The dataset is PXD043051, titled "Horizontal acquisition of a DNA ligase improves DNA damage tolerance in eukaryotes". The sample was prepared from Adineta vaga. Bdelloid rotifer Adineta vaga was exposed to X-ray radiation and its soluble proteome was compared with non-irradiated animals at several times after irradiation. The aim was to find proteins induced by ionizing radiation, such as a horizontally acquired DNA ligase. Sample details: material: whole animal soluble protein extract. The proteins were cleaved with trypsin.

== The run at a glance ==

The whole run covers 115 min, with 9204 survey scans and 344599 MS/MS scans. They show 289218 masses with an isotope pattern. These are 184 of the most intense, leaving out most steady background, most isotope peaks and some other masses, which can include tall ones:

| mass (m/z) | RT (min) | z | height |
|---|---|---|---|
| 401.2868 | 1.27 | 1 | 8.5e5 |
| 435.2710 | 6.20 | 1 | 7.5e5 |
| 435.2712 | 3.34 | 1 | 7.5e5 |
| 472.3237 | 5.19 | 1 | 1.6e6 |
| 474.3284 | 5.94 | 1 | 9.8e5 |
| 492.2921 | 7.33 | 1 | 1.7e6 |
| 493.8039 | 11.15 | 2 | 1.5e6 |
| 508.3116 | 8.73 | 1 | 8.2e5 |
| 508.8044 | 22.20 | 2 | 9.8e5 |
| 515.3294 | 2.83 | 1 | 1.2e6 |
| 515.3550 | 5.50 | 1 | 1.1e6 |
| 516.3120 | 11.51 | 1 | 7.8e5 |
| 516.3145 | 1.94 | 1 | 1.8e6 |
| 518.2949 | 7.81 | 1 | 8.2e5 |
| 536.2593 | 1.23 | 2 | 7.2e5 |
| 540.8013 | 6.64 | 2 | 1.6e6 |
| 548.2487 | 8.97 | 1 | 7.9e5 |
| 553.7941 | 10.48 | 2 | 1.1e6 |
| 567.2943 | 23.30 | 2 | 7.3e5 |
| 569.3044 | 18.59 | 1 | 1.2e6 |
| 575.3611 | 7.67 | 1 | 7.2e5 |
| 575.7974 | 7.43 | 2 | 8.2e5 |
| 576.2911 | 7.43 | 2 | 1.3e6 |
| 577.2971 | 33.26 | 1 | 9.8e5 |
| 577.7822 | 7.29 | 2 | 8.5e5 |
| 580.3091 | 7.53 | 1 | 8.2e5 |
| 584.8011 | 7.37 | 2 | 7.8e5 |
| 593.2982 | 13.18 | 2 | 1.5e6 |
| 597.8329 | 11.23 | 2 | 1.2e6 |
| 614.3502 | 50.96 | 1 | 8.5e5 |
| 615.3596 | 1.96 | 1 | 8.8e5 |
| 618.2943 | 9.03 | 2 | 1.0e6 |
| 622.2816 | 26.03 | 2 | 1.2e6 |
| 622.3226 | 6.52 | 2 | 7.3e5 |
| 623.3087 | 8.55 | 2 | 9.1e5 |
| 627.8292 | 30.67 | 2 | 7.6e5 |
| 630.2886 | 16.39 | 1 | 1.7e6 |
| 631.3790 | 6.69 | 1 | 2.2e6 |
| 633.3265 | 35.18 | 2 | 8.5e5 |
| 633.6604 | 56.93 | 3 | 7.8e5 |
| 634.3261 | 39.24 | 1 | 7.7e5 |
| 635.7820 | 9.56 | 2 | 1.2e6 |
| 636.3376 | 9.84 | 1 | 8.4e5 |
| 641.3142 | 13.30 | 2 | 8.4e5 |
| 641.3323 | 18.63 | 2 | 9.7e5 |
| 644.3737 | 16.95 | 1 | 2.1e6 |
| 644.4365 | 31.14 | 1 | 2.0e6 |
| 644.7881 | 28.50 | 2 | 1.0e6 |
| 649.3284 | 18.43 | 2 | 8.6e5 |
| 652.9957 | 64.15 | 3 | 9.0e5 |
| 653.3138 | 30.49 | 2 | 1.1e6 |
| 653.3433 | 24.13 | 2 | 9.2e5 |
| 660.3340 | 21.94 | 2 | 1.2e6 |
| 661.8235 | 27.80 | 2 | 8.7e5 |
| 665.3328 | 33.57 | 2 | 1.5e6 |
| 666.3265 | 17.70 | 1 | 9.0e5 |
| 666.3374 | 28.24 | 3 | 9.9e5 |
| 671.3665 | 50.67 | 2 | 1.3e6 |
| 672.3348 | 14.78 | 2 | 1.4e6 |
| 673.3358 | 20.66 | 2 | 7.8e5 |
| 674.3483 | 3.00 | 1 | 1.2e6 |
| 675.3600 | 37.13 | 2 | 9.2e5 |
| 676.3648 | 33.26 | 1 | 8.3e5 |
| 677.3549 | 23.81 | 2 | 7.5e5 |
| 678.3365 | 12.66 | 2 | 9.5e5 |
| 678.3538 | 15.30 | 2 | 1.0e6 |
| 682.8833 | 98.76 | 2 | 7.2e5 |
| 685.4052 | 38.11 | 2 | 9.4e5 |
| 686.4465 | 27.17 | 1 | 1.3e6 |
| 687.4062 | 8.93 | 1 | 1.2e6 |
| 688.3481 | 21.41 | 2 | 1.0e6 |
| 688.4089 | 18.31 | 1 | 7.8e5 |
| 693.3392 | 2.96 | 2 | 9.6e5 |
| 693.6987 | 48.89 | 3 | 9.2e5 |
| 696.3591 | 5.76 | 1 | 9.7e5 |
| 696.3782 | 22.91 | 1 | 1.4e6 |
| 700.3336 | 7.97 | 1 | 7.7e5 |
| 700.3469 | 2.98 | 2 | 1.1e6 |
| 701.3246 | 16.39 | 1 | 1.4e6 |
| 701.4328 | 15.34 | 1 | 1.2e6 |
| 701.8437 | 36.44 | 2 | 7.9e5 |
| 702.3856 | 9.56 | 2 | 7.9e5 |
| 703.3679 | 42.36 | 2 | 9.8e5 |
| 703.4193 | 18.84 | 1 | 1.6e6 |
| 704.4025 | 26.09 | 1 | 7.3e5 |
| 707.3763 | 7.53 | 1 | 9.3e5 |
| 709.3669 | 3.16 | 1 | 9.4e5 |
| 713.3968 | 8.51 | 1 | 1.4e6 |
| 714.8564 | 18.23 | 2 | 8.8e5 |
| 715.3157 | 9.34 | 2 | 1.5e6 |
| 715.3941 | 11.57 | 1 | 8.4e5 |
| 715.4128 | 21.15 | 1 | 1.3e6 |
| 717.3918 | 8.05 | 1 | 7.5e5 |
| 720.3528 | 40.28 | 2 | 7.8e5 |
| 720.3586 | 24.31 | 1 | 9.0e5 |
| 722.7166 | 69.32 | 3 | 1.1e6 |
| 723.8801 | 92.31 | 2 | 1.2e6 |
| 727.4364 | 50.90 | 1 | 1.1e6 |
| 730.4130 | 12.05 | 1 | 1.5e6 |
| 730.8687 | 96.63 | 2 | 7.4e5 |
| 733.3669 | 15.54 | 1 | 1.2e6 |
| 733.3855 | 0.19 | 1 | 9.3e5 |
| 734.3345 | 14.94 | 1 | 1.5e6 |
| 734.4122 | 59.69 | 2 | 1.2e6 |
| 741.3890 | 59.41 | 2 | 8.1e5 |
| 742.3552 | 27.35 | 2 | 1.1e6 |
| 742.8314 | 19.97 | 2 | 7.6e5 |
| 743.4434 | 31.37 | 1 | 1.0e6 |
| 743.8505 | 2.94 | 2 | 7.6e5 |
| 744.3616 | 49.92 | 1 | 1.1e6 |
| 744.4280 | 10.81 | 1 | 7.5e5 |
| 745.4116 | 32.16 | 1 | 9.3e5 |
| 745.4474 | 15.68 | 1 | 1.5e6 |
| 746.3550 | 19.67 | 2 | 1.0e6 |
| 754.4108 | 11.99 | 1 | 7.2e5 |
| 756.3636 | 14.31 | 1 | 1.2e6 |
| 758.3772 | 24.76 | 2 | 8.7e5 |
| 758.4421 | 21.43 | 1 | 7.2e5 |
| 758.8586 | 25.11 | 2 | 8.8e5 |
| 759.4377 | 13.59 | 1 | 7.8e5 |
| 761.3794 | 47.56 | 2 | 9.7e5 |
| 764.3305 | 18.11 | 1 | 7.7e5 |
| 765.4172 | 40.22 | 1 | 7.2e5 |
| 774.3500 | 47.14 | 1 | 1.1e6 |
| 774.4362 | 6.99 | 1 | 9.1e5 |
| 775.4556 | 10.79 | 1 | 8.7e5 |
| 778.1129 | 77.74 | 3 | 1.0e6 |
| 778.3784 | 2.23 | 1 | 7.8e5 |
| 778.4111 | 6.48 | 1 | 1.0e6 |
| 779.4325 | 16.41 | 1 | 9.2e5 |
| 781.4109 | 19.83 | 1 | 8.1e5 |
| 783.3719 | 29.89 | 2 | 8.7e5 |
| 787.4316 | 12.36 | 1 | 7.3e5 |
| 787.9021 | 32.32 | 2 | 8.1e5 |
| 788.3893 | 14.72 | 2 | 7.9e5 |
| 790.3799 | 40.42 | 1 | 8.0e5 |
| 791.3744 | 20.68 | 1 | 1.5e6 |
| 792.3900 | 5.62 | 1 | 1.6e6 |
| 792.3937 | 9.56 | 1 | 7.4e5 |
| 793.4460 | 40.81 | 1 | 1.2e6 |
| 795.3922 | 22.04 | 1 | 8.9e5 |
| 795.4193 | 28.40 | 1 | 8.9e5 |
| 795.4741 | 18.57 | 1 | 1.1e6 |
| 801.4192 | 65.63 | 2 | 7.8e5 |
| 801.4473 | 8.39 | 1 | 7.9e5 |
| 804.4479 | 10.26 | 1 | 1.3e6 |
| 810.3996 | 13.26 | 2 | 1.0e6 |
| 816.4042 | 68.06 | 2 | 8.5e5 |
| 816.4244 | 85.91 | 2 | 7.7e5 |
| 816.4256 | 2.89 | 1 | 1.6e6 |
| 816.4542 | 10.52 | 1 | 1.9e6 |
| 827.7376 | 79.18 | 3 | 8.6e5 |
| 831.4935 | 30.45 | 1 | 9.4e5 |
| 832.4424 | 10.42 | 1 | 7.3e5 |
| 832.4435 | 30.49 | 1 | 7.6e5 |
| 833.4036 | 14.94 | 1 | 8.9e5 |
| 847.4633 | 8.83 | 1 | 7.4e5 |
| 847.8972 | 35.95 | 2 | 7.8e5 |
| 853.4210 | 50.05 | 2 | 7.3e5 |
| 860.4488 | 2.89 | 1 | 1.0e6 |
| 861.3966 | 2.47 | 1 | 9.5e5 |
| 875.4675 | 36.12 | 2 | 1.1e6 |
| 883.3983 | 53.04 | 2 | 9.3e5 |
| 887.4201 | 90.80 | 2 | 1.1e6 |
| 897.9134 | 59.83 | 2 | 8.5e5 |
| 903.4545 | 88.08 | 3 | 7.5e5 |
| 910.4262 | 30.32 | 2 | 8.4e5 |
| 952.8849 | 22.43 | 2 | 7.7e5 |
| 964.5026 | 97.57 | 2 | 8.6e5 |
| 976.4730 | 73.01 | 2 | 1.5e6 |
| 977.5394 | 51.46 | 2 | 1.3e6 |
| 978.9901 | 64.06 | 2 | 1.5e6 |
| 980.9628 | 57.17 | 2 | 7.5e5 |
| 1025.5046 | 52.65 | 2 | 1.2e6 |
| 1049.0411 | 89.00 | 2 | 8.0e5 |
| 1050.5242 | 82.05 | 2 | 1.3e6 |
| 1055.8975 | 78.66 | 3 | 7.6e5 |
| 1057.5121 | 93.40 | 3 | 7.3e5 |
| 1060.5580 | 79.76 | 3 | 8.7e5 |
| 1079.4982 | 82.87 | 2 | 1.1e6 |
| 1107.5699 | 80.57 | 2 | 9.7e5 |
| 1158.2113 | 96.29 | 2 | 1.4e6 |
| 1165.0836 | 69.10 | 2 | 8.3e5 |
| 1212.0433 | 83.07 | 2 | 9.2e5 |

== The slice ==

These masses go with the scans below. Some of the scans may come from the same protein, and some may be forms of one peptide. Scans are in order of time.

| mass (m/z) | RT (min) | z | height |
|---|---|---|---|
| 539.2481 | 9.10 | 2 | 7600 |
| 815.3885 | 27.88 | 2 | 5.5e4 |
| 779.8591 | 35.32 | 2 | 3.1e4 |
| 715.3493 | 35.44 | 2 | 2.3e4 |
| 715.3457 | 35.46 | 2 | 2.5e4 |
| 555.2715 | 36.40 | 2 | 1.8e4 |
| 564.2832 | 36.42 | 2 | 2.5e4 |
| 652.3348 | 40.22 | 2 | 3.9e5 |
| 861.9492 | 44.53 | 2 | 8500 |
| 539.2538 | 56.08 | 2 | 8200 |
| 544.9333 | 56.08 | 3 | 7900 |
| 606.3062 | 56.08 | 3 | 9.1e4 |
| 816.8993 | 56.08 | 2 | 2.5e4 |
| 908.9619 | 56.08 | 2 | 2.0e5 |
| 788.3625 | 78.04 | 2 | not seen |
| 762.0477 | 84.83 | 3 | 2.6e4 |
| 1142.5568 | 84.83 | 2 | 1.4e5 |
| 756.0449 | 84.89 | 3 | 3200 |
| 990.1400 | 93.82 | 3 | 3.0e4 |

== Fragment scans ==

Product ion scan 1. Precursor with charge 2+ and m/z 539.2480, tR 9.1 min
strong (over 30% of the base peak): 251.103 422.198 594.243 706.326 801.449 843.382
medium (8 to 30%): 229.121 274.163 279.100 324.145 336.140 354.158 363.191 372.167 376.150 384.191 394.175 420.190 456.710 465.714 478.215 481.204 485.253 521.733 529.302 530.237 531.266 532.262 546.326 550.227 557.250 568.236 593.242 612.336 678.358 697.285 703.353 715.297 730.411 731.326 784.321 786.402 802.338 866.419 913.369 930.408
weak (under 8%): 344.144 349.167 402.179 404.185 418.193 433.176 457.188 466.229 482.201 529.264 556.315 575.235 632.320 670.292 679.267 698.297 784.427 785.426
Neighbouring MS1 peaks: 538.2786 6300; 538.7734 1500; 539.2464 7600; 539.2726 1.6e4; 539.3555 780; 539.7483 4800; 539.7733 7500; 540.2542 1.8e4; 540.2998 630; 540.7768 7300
Peptide call: FSHLDDSEK 0.99
Fragment matches:
int(LDD) 344.144
b3-H2O 354.158
y3 363.191
b3 372.167
y7²⁺ 422.198
y8-H2O²⁺ 456.710
b8-H2O²⁺ 457.188
y8²⁺ 465.714
y4 478.215
int(HLDD) 481.204
b4 485.253
precursor-H2O²⁺ 530.237
y5-H2O 575.235
y5 593.242
b6-H2O 697.285
y6 706.326
b6 715.297
b7-H2O 784.321
b7 802.338
y7 843.382
b8-H2O 913.369
y8 930.408

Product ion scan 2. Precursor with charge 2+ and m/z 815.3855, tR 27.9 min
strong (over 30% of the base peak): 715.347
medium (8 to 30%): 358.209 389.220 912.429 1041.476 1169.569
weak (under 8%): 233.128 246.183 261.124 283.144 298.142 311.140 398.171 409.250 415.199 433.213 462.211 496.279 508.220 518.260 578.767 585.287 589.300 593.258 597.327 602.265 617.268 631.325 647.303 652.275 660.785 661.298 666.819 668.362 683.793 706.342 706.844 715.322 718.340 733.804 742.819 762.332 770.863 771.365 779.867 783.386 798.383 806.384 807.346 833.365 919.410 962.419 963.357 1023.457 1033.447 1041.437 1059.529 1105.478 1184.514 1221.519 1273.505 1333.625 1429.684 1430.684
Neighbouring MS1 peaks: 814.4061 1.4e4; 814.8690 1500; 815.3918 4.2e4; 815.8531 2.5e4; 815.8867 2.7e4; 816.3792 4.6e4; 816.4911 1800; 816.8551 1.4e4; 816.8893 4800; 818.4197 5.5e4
Peptide call: AEPYKEEDATSYVK 0.99
Fragment matches:
int(PY-CO) 233.128
y2 246.183
int(PY) 261.124
b3 298.142
int(PYK) 389.220
y3 409.250
y4 496.279
b9-H2O²⁺ 508.220
int(EPYK) 518.260
y10²⁺ 585.287
b5 589.300
y5 597.327
b11-H2O²⁺ 602.265
int(PYKEE) 647.303
y11²⁺ 666.819
y6 668.362
b12-H2O²⁺ 683.793
y12-H2O²⁺ 706.342
y12-H2O²⁺ M+1 706.844
y12²⁺ 715.347
b6 718.340
int(PYKEED) 762.332
y13-H2O²⁺ 770.863
y13-H2O²⁺ M+1 771.365
y13²⁺ 779.867
y7 783.386
precursor-H2O²⁺ 806.384
y8 912.429
b8 962.419
y9-H2O 1023.457
b9 1033.447
y9 1041.476
y10 1169.569
b11 1221.519
y12 1429.684
y12 M+1 1430.684

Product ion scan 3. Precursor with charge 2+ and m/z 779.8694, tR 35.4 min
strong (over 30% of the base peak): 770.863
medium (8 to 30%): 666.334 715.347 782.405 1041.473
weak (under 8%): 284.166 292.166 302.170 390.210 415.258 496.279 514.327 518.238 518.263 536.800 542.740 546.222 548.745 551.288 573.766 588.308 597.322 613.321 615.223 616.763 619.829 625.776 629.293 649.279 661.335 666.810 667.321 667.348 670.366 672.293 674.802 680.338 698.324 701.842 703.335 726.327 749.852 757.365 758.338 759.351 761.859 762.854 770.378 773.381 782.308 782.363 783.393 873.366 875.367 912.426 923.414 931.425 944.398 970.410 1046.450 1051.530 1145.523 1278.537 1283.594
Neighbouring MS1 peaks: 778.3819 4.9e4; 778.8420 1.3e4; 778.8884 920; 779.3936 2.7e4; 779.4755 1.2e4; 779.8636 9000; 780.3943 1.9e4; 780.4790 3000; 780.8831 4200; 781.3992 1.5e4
Against scan 2, the neutral mass is about 71.03 Da lighter. The peaks in common include scan 2's y4, y5, y7, y8, y9, y11²⁺ and y12²⁺. Moved by the same mass: scan 2's b5 to 518.263 (b4 here).
Peptide call: EPYKEEDATSYVK 0.99
Fragment matches:
int(YK) 292.166
y4 496.279
b4 518.263
y5 597.322
b5-H2O 629.293
y11²⁺ 666.810
y12²⁺ 715.347
b6-H2O 758.338
precursor-H2O²⁺ 770.863
y7 783.393
b7-H2O 873.366
y8 912.426
b8-H2O 944.398
y9 1041.473
b9-NH3 1046.450

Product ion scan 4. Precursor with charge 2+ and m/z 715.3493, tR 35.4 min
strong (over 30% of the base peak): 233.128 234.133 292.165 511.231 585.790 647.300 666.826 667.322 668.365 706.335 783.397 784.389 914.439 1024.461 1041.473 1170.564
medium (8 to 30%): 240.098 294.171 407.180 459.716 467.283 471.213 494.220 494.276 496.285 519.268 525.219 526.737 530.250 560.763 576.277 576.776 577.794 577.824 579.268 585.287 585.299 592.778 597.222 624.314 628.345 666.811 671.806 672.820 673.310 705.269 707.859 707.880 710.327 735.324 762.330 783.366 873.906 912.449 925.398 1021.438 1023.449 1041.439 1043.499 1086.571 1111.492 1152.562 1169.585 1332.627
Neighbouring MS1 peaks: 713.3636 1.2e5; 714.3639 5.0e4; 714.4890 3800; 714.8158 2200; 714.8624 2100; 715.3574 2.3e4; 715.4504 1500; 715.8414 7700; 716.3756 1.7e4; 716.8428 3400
Against scan 3, the neutral mass is about 129.04 Da lighter. Shared peaks include scan 3's y4, y7, y9 and y11²⁺.
Peptide call: PYKEEDATSYVK 0.99
Fragment matches:
a2 233.128
y4 496.285
b9²⁺ 511.231
y10-H2O²⁺ 576.277
y10-NH3²⁺ 576.776
y10²⁺ 585.287
b5 647.300
y11²⁺ 666.826
y6 668.365
precursor-H2O²⁺ 706.335
b6 762.330
y7 783.397
y8 912.449
b9 1021.438
y9-H2O 1023.449
y9-NH3 1024.461
y9 1041.473
y10-NH3 1152.562
y10 1169.585
y11 1332.627

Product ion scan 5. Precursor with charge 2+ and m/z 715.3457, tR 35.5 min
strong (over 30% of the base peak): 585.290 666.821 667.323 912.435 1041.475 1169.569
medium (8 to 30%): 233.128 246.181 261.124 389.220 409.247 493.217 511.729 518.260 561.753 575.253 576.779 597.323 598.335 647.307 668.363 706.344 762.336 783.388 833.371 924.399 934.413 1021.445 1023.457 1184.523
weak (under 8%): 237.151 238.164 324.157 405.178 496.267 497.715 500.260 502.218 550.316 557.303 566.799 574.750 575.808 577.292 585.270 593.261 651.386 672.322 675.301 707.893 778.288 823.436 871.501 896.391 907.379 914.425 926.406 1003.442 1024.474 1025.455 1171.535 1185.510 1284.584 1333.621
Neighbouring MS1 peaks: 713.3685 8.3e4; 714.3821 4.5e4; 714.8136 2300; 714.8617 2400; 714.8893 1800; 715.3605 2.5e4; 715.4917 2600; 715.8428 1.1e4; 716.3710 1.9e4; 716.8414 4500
Same precursor as scan 4 and at about the same time. The peaks in common include scan 4's b9, y6, y7, y8, y9, y10, y10²⁺ and y11²⁺.
Peptide call: PYKEEDATSYVK 0.99
Fragment matches:
a2 233.128
y2 246.181
b2 261.124
b3 389.220
y3 409.247
y4 496.267
b9-H2O²⁺ 502.218
b4 518.260
y10-NH3²⁺ 576.779
y10²⁺ 585.290
y5 597.323
b5 647.307
y11²⁺ 666.821
y11²⁺ M+1 667.323
y6 668.363
precursor-H2O²⁺ 706.344
b6 762.336
y7 783.388
b7 833.371
y8 912.435
b8 934.413
b9-H2O 1003.442
b9 1021.445
y9-H2O 1023.457
y9 1041.475
y10 1169.569
b10 1184.523

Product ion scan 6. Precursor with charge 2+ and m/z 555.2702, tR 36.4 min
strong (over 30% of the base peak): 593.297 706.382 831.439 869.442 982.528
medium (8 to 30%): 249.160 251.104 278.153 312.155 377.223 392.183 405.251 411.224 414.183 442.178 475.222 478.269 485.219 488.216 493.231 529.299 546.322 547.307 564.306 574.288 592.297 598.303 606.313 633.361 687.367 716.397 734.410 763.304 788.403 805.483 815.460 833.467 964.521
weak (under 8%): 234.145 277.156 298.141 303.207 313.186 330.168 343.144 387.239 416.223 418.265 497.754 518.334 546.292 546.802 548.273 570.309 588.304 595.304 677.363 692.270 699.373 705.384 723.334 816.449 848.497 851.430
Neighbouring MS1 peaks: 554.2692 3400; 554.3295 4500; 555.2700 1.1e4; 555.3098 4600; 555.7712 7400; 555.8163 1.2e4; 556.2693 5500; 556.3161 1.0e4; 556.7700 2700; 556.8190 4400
Peptide call: DYAT[Dehydrated]MQALSK 0.40
Fragment matches:
y2 234.145
a2 251.104
y8²⁺ 416.223
y4 418.265
y9²⁺ 497.754
y5-NH3 529.299
y5 546.322
y6 677.363
b6 692.270
b7 763.304
y8 831.439

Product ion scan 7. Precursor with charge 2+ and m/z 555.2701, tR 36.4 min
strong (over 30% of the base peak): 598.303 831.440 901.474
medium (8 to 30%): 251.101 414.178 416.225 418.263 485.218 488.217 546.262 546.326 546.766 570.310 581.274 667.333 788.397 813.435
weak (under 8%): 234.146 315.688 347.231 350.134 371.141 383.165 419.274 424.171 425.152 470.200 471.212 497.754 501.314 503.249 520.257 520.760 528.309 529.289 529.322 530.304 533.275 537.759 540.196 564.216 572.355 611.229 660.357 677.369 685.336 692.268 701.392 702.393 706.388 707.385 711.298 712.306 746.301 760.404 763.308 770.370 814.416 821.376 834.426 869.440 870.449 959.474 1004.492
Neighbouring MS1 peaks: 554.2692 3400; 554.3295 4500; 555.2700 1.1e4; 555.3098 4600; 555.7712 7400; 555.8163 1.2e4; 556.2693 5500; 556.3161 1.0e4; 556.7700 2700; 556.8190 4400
Peptide call: DYAT[Dehydrated]MQALSK 0.90
Fragment matches:
y2 234.146
a2 251.101
y3 347.231
b3 350.134
int(AT[Dehydrated]MQ) 414.178
y8²⁺ 416.225
y4 418.263
y9²⁺ 497.754
y5-H2O 528.309
y5-NH3 529.289
precursor-H2O²⁺ 546.262
y5 546.326
precursor-NH3²⁺ 546.766
b5 564.216
y6 677.369
b6 692.268
y7 760.404
b7 763.308
y8-H2O 813.435
y8-NH3 814.416
y8 831.440

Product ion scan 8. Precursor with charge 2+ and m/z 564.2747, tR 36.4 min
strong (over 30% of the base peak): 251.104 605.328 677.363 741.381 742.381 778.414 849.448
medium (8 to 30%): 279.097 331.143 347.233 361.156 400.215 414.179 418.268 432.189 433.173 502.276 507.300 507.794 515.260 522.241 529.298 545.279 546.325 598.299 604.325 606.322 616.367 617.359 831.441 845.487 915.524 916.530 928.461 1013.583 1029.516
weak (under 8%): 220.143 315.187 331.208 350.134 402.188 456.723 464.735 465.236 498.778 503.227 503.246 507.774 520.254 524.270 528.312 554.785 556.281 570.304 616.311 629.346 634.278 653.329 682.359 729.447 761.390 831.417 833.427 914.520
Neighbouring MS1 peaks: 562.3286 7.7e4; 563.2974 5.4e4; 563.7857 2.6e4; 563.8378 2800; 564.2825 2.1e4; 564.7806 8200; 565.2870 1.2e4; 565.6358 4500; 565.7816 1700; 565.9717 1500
Compared with scan 7, the neutral mass is about 18.01 Da heavier. Recurring here: that scan's b3, y3, y4, y5 and y6. Moved by the same mass: that scan's y7 to 778.414, y8 to 849.448.
Peptide call: DYATMQALSK 0.99
Fragment matches:
a2 251.104
b2 279.097
int(MQA) 331.143
y3 347.233
b3 350.134
int(TMQ) 361.156
y4 418.268
int(ATMQ) 432.189
b4-H2O 433.173
y5-H2O 528.312
y5-NH3 529.298
y5 546.325
y6 677.363
y7-NH3 761.390
y7 778.414
y8-H2O 831.441
y8 849.448

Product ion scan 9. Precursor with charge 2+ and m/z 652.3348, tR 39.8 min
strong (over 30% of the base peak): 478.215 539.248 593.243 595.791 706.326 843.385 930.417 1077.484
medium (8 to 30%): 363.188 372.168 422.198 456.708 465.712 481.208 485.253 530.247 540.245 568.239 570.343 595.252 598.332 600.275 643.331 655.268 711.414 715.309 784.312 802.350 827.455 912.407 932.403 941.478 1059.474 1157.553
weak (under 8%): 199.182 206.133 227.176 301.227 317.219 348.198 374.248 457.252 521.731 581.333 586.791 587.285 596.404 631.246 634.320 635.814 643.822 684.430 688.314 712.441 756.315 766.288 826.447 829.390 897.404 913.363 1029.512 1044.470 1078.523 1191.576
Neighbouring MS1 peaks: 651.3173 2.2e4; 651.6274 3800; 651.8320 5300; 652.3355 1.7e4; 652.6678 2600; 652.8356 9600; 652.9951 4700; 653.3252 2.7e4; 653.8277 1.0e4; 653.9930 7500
Compared with scan 1, this peptide measures about 226.17 Da heavier. The peaks in common include scan 1's y3, y4, y5, y6, y7, y7²⁺, y8 and y8²⁺. Moved by the same mass: scan 1's b3 to 598.332 (b5 here), b4 to 711.414 (b6 here), b6 to 941.478 (b8 here).
Peptide call: LLFSHLDDSEK 0.99
Fragment matches:
a2 199.182
b2 227.176
y3 363.188
int(FSH) 372.168
b3 374.248
y7²⁺ 422.198
y8-H2O²⁺ 456.708
y8²⁺ 465.712
y4 478.215
int(HLDD) 481.208
int(LFSH) 485.253
y9-H2O²⁺ 530.247
y9²⁺ 539.248
a5 570.343
y10-H2O²⁺ 586.791
y5 593.243
y10²⁺ 595.791
b5 598.332
precursor-H2O²⁺ 643.331
precursor-NH3²⁺ 643.822
y6-H2O 688.314
y6 706.326
b6 711.414
b7 826.447
y7 843.385
y8-H2O 912.407
y8 930.417
b8 941.478
y9-H2O 1059.474
y9 1077.484
b10 1157.553

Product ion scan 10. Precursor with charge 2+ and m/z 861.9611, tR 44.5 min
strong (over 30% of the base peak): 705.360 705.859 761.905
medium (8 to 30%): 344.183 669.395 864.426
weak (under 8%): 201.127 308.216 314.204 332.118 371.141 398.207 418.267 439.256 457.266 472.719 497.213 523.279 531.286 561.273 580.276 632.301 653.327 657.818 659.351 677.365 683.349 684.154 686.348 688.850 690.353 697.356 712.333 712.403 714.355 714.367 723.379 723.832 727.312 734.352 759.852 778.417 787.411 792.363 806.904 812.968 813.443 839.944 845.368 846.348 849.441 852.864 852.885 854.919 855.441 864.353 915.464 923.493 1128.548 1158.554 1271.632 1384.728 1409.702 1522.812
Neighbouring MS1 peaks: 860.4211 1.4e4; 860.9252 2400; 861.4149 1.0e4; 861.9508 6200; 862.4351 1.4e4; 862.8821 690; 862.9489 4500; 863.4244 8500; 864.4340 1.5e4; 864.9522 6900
Compared with scan 8, this peptide measures about 595.37 Da heavier. Shared peaks include scan 8's y4, y6, y7 and y8.
Peptide call: TVIPK[Carbamidomethyl]DYATMQALSK 0.65
Fragment matches:
b2 201.127
b3 314.204
int(PK[Carbamidomethyl]D) 398.207
y4 418.267
int(PK[Carbamidomethyl]DYA) 632.301
b11²⁺ 653.327
y6-H2O 659.351
y6 677.365
b12²⁺ 688.850
y12²⁺ 705.360
y12²⁺ M+1 705.859
y13²⁺ 761.905
y7 778.417
y8 849.441
y12 1409.702
y13 1522.812

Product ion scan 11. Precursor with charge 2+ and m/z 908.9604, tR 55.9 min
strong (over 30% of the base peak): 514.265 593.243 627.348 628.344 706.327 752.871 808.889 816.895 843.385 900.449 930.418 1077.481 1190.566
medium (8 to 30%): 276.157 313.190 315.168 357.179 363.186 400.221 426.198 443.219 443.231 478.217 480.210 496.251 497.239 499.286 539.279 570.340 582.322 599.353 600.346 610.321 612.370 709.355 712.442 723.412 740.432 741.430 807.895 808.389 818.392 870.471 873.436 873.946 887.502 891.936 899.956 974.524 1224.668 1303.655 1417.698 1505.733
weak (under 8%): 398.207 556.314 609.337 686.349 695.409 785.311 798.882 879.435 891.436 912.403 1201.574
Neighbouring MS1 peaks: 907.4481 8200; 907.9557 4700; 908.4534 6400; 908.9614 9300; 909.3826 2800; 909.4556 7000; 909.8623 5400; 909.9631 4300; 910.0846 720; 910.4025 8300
Against scan 9, this peptide measures about 513.25 Da heavier. The peaks in common include that scan's y3, y4, y5, y6, y7, y8 and y9. Shifted by that mass: that scan's b2 to 740.432 (b7 here), b3 to 887.502 (b8 here), b6 to 1224.668 (b11 here).
Peptide call: AIQSNLLFSHLDDSEK 0.99
Fragment matches:
y2 276.157
b3 313.190
int(SNL) 315.168
y3 363.186
b4 400.221
y4 478.217
b5-H2O 496.251
b5-NH3 497.239
b5 514.265
y5 593.243
a6 599.353
b6-H2O 609.337
b6-NH3 610.321
b6 627.348
y6 706.327
y12²⁺ 709.355
a7 712.442
b7-NH3 723.412
b7 740.432
y13²⁺ 752.871
y14-H2O²⁺ 807.895
y14-NH3²⁺ 808.389
y14-NH3²⁺ M+1 808.889
y14²⁺ 816.895
y7 843.385
b8-NH3 870.471
y15²⁺ 873.436
b8 887.502
precursor-H2O²⁺ 899.956
precursor-NH3²⁺ 900.449
y8-H2O 912.403
y8 930.418
b9 974.524
y9 1077.481
y10 1190.566
b11 1224.668
y11 1303.655
y12 1417.698

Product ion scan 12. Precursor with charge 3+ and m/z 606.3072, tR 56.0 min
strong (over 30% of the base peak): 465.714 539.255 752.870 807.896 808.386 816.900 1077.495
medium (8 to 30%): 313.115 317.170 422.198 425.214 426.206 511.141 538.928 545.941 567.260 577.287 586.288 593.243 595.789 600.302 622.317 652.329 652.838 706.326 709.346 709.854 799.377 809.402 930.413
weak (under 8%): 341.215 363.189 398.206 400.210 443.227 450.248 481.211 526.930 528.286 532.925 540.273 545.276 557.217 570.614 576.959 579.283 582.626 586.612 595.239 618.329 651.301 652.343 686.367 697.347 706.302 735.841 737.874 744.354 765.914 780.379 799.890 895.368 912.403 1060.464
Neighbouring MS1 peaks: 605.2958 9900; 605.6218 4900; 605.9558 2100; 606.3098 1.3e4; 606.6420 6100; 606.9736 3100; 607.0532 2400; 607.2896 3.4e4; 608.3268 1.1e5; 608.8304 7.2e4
The same neutral mass as scan 11, in a different charge state and at about the same time. The peaks in common include scan 11's y3, y5, y6, y8, y9, y13²⁺ and y14²⁺.
Peptide call: AIQSNLLFSHLDDSEK 0.99
Fragment matches:
y3 363.189
y7²⁺ 422.198
int(IQSN) 443.227
y8²⁺ 465.714
y15³⁺ 582.626
y5 593.243
y10²⁺ 595.789
precursor-H2O³⁺ 600.302
y11²⁺ 652.329
y6 706.326
y13-NH3²⁺ 744.354
y13²⁺ 752.870
y14-H2O²⁺ 807.896
y14-NH3²⁺ 808.386
y14²⁺ 816.900
y8-H2O 912.403
y8 930.413
y9-NH3 1060.464
y9 1077.495

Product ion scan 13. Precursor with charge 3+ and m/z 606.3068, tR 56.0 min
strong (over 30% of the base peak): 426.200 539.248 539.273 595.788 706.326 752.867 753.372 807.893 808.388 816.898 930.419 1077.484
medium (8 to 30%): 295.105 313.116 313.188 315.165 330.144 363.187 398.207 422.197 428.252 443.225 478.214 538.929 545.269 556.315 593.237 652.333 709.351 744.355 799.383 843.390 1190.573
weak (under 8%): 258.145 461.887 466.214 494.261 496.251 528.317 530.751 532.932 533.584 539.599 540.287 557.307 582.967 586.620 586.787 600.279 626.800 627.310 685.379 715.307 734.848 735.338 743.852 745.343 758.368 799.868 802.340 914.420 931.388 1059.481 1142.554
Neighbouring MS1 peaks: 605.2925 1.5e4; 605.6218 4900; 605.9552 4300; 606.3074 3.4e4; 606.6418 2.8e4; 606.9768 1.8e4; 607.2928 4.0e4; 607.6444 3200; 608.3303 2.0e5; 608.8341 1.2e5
Same precursor as scan 12 and at about the same time. Shared peaks include scan 12's y6, y7²⁺, y8, y9, y10²⁺, y11²⁺, y13²⁺ and y14²⁺.
Peptide call: AIQSNLLFSHLDDSEK 0.99
Fragment matches:
y2-H2O 258.145
b3 313.188
int(SNL) 315.165
y3 363.187
y7²⁺ 422.197
int(SNLL) 428.252
int(IQSN) 443.225
y4 478.214
b5-H2O 496.251
y9²⁺ 539.248
y10-H2O²⁺ 586.787
y5 593.237
y10²⁺ 595.788
y11²⁺ 652.333
y6 706.326
y12²⁺ 709.351
y13-NH3²⁺ 744.355
y13²⁺ 752.867
y13²⁺ M+1 753.372
y14-H2O²⁺ 807.893
y14-NH3²⁺ 808.388
y14²⁺ 816.898
y7 843.390
y8 930.419
y9-H2O 1059.481
y9 1077.484
y10 1190.573

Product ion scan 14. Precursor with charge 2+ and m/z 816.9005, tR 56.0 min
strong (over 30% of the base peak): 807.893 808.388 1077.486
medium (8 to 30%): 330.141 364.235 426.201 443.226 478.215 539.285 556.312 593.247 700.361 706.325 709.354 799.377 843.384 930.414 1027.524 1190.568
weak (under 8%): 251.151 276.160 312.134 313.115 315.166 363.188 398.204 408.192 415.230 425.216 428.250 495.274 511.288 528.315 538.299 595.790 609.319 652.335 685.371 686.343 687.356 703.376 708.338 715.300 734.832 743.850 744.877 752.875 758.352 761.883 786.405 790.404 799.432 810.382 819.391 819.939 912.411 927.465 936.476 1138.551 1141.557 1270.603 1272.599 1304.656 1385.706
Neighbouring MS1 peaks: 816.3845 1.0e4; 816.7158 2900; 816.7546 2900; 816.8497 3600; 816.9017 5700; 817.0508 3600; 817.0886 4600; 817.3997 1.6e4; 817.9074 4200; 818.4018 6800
Relative to scan 13, this peptide measures about 184.11 Da lighter. Shared peaks include scan 13's y7, y8, y9, y10, y10²⁺, y11²⁺, y12²⁺ and y13²⁺.
Peptide call: QSNLLFSHLDDSEK 0.99
Fragment matches:
int(HL) 251.151
y2 276.160
b3-H2O 312.134
b3-NH3 313.115
int(SNL) 315.166
b3 330.141
y3 363.188
a4 415.230
b4-H2O 425.216
b4-NH3 426.201
int(SNLL) 428.250
b4 443.226
y4 478.215
a5 528.315
b5-H2O 538.299
b5-NH3 539.285
b5 556.312
y5 593.247
y10²⁺ 595.790
y11²⁺ 652.335
b6-H2O 685.371
b6-NH3 686.343
b6 703.376
y6 706.325
y12²⁺ 709.354
b13-H2O²⁺ 734.832
b13²⁺ 743.850
y13²⁺ 752.875
b7 790.404
precursor-H2O²⁺ 807.893
precursor-NH3²⁺ 808.388
y7 843.384
y8-H2O 912.411
b8 927.465
y8 930.414
y9 1077.486
b10-NH3 1138.551
y10 1190.568
b11 1270.603

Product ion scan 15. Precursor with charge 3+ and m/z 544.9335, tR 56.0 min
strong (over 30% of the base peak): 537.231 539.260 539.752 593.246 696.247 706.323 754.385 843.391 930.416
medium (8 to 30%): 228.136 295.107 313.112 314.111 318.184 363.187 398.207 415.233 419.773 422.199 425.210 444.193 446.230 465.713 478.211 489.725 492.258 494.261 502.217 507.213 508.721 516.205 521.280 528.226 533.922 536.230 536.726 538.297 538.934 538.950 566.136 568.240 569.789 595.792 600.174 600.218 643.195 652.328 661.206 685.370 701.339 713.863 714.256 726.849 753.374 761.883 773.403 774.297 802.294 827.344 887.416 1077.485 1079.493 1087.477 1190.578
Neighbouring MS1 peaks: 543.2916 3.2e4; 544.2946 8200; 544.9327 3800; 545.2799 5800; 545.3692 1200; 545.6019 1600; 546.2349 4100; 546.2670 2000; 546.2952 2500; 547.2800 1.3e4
Same neutral mass as scan 14, at another charge and at about the same time. Recurring here: that scan's y5, y6, y7, y8, y9, y10, y10²⁺ and y11²⁺.
Peptide call: QSNLLFSHLDDSEK 0.99
Fragment matches:
int(NL) 228.136
b3-NH3 313.112
y3 363.187
y7²⁺ 422.199
b4-H2O 425.210
y8²⁺ 465.713
y4 478.211
b5-H2O 538.297
precursor-H2O³⁺ 538.934
precursor-NH3³⁺ 539.260
b10-NH3²⁺ 569.789
y5 593.246
y10²⁺ 595.792
y11²⁺ 652.328
b6-H2O 685.370
y6 706.323
y7 843.391
y8 930.416
y9 1077.485
y10 1190.578

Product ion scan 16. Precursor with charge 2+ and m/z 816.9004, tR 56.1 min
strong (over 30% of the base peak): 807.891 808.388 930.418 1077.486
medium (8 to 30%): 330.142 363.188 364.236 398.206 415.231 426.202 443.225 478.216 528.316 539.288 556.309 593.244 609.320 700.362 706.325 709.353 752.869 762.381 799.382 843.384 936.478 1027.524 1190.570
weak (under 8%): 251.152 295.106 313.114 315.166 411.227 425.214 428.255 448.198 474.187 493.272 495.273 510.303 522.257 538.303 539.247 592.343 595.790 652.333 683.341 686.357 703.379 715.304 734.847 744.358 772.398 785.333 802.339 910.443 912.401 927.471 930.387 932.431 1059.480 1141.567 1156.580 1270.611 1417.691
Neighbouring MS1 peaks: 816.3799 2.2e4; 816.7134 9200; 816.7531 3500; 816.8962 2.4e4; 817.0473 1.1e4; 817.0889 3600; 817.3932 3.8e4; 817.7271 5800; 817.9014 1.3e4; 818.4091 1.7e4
Same precursor as scan 14 and at about the same time. The peaks in common include scan 14's y7, y8, y9, y10, y10²⁺, y11²⁺, y12²⁺ and y13²⁺.
Peptide call: QSNLLFSHLDDSEK 0.99
Fragment matches:
int(HL) 251.152
b3-NH3 313.114
int(SNL) 315.166
b3 330.142
y3 363.188
a4 415.231
b4-H2O 425.214
b4-NH3 426.202
b4 443.225
y4 478.216
a5 528.316
b5-H2O 538.303
y9²⁺ 539.247
b5-NH3 539.288
b5 556.309
y5 593.244
y10²⁺ 595.790
y11²⁺ 652.333
b6-NH3 686.357
b6 703.379
y6 706.325
y12²⁺ 709.353
b13-H2O²⁺ 734.847
y13-NH3²⁺ 744.358
y13²⁺ 752.869
b7-H2O 772.398
precursor-H2O²⁺ 807.891
precursor-NH3²⁺ 808.388
y7 843.384
b8-NH3 910.443
y8-H2O 912.401
b8 927.471
y8 930.418
y9-H2O 1059.480
y9 1077.486
y10 1190.570
b11 1270.611
y12 1417.691

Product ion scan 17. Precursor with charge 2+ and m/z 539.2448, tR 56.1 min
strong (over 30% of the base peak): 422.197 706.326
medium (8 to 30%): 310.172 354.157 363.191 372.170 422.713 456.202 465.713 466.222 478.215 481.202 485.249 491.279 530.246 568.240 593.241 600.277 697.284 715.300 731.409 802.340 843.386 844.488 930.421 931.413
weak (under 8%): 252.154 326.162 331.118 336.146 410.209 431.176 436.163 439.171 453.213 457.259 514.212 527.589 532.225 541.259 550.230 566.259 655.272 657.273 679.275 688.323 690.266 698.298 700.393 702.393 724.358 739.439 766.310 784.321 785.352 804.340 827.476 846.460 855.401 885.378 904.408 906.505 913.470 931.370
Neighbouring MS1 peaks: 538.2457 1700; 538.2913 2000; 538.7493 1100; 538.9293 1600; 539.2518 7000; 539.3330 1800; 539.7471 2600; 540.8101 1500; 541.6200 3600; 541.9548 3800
The same precursor as scan 1, but 47 min later. Shared peaks include scan 1's y3, y4, y5, y6, y7, y7²⁺, y8 and y8²⁺.
Peptide call: FSHLDDSEK 0.99
Fragment matches:
b3-H2O 354.157
y3 363.191
b3 372.170
y7²⁺ 422.197
int(LDDS) 431.176
int(SHLD) 453.213
a4 457.259
y8²⁺ 465.713
y4 478.215
int(HLDD) 481.202
b4 485.249
precursor-H2O²⁺ 530.246
y5 593.241
b5 600.277
y6-H2O 688.323
b6-H2O 697.284
y6 706.326
b6 715.300
b7-H2O 784.321
b7 802.340
y7 843.386
y8 930.421
b8 931.370

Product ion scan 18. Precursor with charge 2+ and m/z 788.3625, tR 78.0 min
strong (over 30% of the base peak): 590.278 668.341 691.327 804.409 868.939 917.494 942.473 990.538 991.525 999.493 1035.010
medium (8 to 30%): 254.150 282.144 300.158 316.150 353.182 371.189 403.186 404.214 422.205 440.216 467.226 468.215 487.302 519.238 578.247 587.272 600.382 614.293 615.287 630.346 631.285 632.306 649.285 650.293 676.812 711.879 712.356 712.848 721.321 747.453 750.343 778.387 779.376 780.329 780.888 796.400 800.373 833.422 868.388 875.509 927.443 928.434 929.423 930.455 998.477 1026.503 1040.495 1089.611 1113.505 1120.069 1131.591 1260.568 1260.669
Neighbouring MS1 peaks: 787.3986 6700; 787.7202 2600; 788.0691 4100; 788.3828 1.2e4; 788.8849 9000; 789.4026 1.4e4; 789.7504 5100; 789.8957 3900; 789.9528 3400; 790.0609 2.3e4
Peptide call: SDIFDAMQPFNYK 0.99
Fragment matches:
b3 316.150
b5 578.247
b6 649.285
y5 668.341
y6-NH3 779.376
b7 780.329
y6 796.400
y7 927.443
y8 998.477
y9 1113.505
y10 1260.568

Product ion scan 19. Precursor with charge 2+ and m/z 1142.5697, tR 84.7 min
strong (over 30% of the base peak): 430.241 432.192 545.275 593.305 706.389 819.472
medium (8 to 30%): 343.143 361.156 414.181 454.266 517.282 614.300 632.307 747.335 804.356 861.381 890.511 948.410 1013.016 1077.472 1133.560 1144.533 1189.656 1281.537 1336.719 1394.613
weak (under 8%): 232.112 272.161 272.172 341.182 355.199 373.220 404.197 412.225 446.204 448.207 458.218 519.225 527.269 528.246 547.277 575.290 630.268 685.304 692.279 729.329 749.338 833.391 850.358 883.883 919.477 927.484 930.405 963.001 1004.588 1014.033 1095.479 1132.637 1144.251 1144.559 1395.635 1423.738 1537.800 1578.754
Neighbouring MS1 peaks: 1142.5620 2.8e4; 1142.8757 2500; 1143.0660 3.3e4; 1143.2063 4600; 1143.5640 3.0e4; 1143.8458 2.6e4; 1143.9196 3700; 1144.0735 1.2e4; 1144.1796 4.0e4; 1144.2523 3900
Peptide call: C[Carbamidomethyl]VTAISDGGSFGELALIYGTPR 0.99
Fragment matches:
a2 232.112
int(VTA) 272.161
y2 272.172
b3-H2O 343.143
b3 361.156
y3 373.220
a4 404.197
b4-H2O 414.181
y4 430.241
b4 432.192
a5 517.282
b5-H2O 527.269
b5 545.275
y5-H2O 575.290
y5 593.305
b6-H2O 614.300
b6 632.307
y6 706.389
b7-H2O 729.329
b7 747.335
b8 804.356
y7 819.472
b9 861.381
y8 890.511
b10-H2O 930.405
b10 948.410
y20²⁺ 1013.016
b11-H2O 1077.472
b11 1095.479
y10 1132.637
precursor-H2O²⁺ 1133.560
y11 1189.656
b13 1281.537
y12 1336.719
y15 1537.800
b16 1578.754

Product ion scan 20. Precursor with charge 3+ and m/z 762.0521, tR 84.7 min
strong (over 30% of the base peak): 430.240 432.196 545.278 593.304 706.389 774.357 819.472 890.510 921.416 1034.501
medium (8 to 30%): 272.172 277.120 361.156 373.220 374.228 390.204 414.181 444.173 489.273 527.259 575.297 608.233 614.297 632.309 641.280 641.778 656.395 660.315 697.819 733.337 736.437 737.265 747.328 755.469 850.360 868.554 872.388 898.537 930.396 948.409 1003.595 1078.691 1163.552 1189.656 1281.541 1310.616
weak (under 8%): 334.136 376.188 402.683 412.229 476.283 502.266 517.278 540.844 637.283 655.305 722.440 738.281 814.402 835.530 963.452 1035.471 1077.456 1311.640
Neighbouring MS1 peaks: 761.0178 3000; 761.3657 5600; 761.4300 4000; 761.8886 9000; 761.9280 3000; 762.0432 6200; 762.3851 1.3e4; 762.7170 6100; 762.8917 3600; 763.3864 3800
Same neutral mass as scan 19, in a different charge state and at about the same time. Recurring here: scan 19's y2, y3, y4, y5, y6, y7, y8 and y11.
Peptide call: C[Carbamidomethyl]VTAISDGGSFGELALIYGTPR 0.99
Fragment matches:
y2 272.172
b3 361.156
y3 373.220
y4-H2O 412.229
b4-H2O 414.181
y4 430.240
b4 432.196
a5 517.278
b5-H2O 527.259
b5 545.278
y5-H2O 575.297
y5 593.304
b6-H2O 614.297
b6 632.309
y6 706.389
b7 747.328
y7 819.472
y8 890.510
b10-H2O 930.396
b10 948.409
y9 1003.595
b11-H2O 1077.456
y11 1189.656
b13 1281.541

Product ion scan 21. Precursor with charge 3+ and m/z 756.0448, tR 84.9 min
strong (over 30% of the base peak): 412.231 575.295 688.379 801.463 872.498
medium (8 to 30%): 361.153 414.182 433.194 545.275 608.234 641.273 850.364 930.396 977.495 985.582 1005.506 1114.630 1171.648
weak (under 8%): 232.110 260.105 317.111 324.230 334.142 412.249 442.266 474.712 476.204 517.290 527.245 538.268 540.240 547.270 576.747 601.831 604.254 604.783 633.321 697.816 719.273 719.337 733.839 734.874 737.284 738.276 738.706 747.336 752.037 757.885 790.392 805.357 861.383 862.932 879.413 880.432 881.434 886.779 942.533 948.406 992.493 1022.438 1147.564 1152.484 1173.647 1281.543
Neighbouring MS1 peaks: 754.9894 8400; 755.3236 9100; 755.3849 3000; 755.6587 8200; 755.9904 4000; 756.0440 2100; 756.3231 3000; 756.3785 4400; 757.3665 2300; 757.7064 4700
Relative to scan 19, this peptide measures about 18.01 Da lighter. Shared peaks include scan 19's b3, b5, b7, b9, b10 and b13. Shifted by that mass: scan 19's y4 to 412.231, y5 to 575.295, y6 to 688.379, y7 to 801.463, y8 to 872.498.
Peptide call: C[Carbamidomethyl]VTAISDGGSFGELALIYGT[Dehydrated]PR 0.85
Fragment matches:
a2 232.110
b2 260.105
int(SDGG) 317.111
int(FGE) 334.142
b3 361.153
y4 412.231
b4-H2O 414.182
b5 545.275
y5 575.295
y6 688.379
a7 719.337
b7 747.336
y7 801.463
b9 861.383
y8 872.498
b10-H2O 930.396
b10 948.406
y9 985.582
y10 1114.630
y11 1171.648
b13 1281.543

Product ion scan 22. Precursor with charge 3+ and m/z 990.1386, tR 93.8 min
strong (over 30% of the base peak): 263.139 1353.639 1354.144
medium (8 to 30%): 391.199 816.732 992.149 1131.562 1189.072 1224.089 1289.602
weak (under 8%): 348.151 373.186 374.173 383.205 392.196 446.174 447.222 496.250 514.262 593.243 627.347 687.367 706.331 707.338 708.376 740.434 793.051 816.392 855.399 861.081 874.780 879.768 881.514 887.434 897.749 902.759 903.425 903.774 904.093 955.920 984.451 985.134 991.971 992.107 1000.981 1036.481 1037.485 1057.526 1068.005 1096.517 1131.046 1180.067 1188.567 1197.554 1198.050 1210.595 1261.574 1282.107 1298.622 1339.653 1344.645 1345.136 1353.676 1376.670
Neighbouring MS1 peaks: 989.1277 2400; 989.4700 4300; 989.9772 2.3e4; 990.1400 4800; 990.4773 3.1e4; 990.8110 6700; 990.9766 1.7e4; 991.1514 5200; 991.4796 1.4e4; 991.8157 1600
Against scan 11, this peptide measures about 1151.49 Da heavier. The peaks in common include that scan's b5, b6 and b7.
Peptide call: AIQSNLLFSHLDDSEKSDIFDAMQPF 0.90
Fragment matches:
y2 263.139
y3-H2O 373.186
y3-NH3 374.173
y3 391.199
int(DAMQ) 446.174
int(IFDA) 447.222
b5-H2O 496.250
b5 514.262
b6 627.347
b7 740.434
precursor-NH3³⁺ 984.451
b18-H2O²⁺ 991.971
b18²⁺ 1000.981
b19²⁺ 1057.526
b20²⁺ 1131.046
b21-NH3²⁺ 1180.067
b21²⁺ 1188.567
b22²⁺ 1224.089
b23²⁺ 1289.602
y11 1298.622
b24-H2O²⁺ 1344.645
b24-NH3²⁺ 1345.136
b24²⁺ 1353.639
b24²⁺ M+1 1354.144

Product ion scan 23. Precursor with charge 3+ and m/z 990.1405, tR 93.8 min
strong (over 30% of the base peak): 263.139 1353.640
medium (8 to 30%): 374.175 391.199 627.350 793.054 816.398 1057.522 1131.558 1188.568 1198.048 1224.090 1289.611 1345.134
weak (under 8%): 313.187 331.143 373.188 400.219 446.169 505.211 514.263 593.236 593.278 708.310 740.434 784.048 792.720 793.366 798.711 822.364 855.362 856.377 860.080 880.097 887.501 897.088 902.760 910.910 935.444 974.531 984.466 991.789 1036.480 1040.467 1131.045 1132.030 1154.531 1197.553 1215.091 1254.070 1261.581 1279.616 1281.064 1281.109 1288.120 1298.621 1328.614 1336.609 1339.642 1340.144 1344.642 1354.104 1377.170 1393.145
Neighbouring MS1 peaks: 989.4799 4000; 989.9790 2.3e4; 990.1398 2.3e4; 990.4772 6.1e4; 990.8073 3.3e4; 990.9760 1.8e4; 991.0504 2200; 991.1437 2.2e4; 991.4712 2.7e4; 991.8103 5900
Same precursor as scan 22 and at about the same time. The peaks in common include scan 22's b20²⁺, b21²⁺, b22²⁺, b23²⁺, b24²⁺, y2, y3 and y11.
Peptide call: AIQSNLLFSHLDDSEKSDIFDAMQPF 0.99
Fragment matches:
y2 263.139
b3 313.187
int(AMQ) 331.143
y3-H2O 373.188
y3-NH3 374.175
y3 391.199
b4 400.219
int(DAMQ) 446.169
y4-NH3 505.211
b5 514.263
y5 593.278
b6 627.350
y6 708.310
b7 740.434
y7 855.362
b8 887.501
b9 974.531
precursor-NH3³⁺ 984.466
b19²⁺ 1057.522
b20²⁺ 1131.045
b21²⁺ 1188.568
b22-H2O²⁺ 1215.091
b22²⁺ 1224.090
b23-NH3²⁺ 1281.109
b23²⁺ 1289.611
y11 1298.621
y23²⁺ 1328.614
b24-H2O²⁺ 1344.642
b24-NH3²⁺ 1345.134
b24²⁺ 1353.640
b25-H2O²⁺ 1393.145

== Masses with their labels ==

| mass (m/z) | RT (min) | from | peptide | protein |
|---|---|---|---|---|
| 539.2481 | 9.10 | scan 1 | FSHLDDSEK | cAMP-dependent protein kinase regulatory subunit (A0A814UMN8) |
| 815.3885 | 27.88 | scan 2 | AEPYKEEDATSYVK | cAMP-dependent protein kinase regulatory subunit (A0A814UMN8) |
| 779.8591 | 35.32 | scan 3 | EPYKEEDATSYVK | cAMP-dependent protein kinase regulatory subunit (A0A814UMN8) |
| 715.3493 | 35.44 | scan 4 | PYKEEDATSYVK | cAMP-dependent protein kinase regulatory subunit (A0A814UMN8) |
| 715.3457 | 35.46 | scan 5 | PYKEEDATSYVK | cAMP-dependent protein kinase regulatory subunit (A0A814UMN8) |
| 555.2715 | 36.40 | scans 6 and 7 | DYAT[Dehydrated]MQALSK | cAMP-dependent protein kinase regulatory subunit (A0A814UMN8) |
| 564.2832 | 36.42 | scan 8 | DYATMQALSK | cAMP-dependent protein kinase regulatory subunit (A0A814UMN8) |
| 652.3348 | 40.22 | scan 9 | LLFSHLDDSEK | cAMP-dependent protein kinase regulatory subunit (A0A814UMN8) |
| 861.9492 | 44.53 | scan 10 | TVIPK[Carbamidomethyl]DYATMQALSK (uncertain) | cAMP-dependent protein kinase regulatory subunit (A0A814UMN8), if the peptide is right |
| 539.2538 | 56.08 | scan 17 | FSHLDDSEK | cAMP-dependent protein kinase regulatory subunit (A0A814UMN8) |
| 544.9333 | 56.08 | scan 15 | QSNLLFSHLDDSEK | cAMP-dependent protein kinase regulatory subunit (A0A814UMN8) |
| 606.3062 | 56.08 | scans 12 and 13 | AIQSNLLFSHLDDSEK | cAMP-dependent protein kinase regulatory subunit (A0A814UMN8) |
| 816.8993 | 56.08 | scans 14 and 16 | QSNLLFSHLDDSEK | cAMP-dependent protein kinase regulatory subunit (A0A814UMN8) |
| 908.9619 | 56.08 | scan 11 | AIQSNLLFSHLDDSEK | cAMP-dependent protein kinase regulatory subunit (A0A814UMN8) |
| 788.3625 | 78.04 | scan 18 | SDIFDAMQPFNYK | cAMP-dependent protein kinase regulatory subunit (A0A814UMN8) |
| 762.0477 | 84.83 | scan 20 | C[Carbamidomethyl]VTAISDGGSFGELALIYGTPR | cAMP-dependent protein kinase regulatory subunit (A0A814UMN8) |
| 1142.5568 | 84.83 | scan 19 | C[Carbamidomethyl]VTAISDGGSFGELALIYGTPR | cAMP-dependent protein kinase regulatory subunit (A0A814UMN8) |
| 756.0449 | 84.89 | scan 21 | C[Carbamidomethyl]VTAISDGGSFGELALIYGT[Dehydrated]PR | cAMP-dependent protein kinase regulatory subunit (A0A814UMN8) |
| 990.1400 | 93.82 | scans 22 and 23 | AIQSNLLFSHLDDSEKSDIFDAMQPF | cAMP-dependent protein kinase regulatory subunit (A0A814UMN8) |

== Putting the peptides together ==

- Scans 1, 2, 3, 4, 5, 7, 8, 9, 11, 12, 13, 14, 15, 16, 17, 18, 19, 20, 21, 22 and 23: 11 peptides of cAMP-dependent protein kinase regulatory subunit (EDS130_LOCUS24150, A0A814UMN8, Adineta ricciae). These scans cover residues 132-145, 151-189 and 220-241 of its 411 residues. Scans 6 and 10 may belong here too.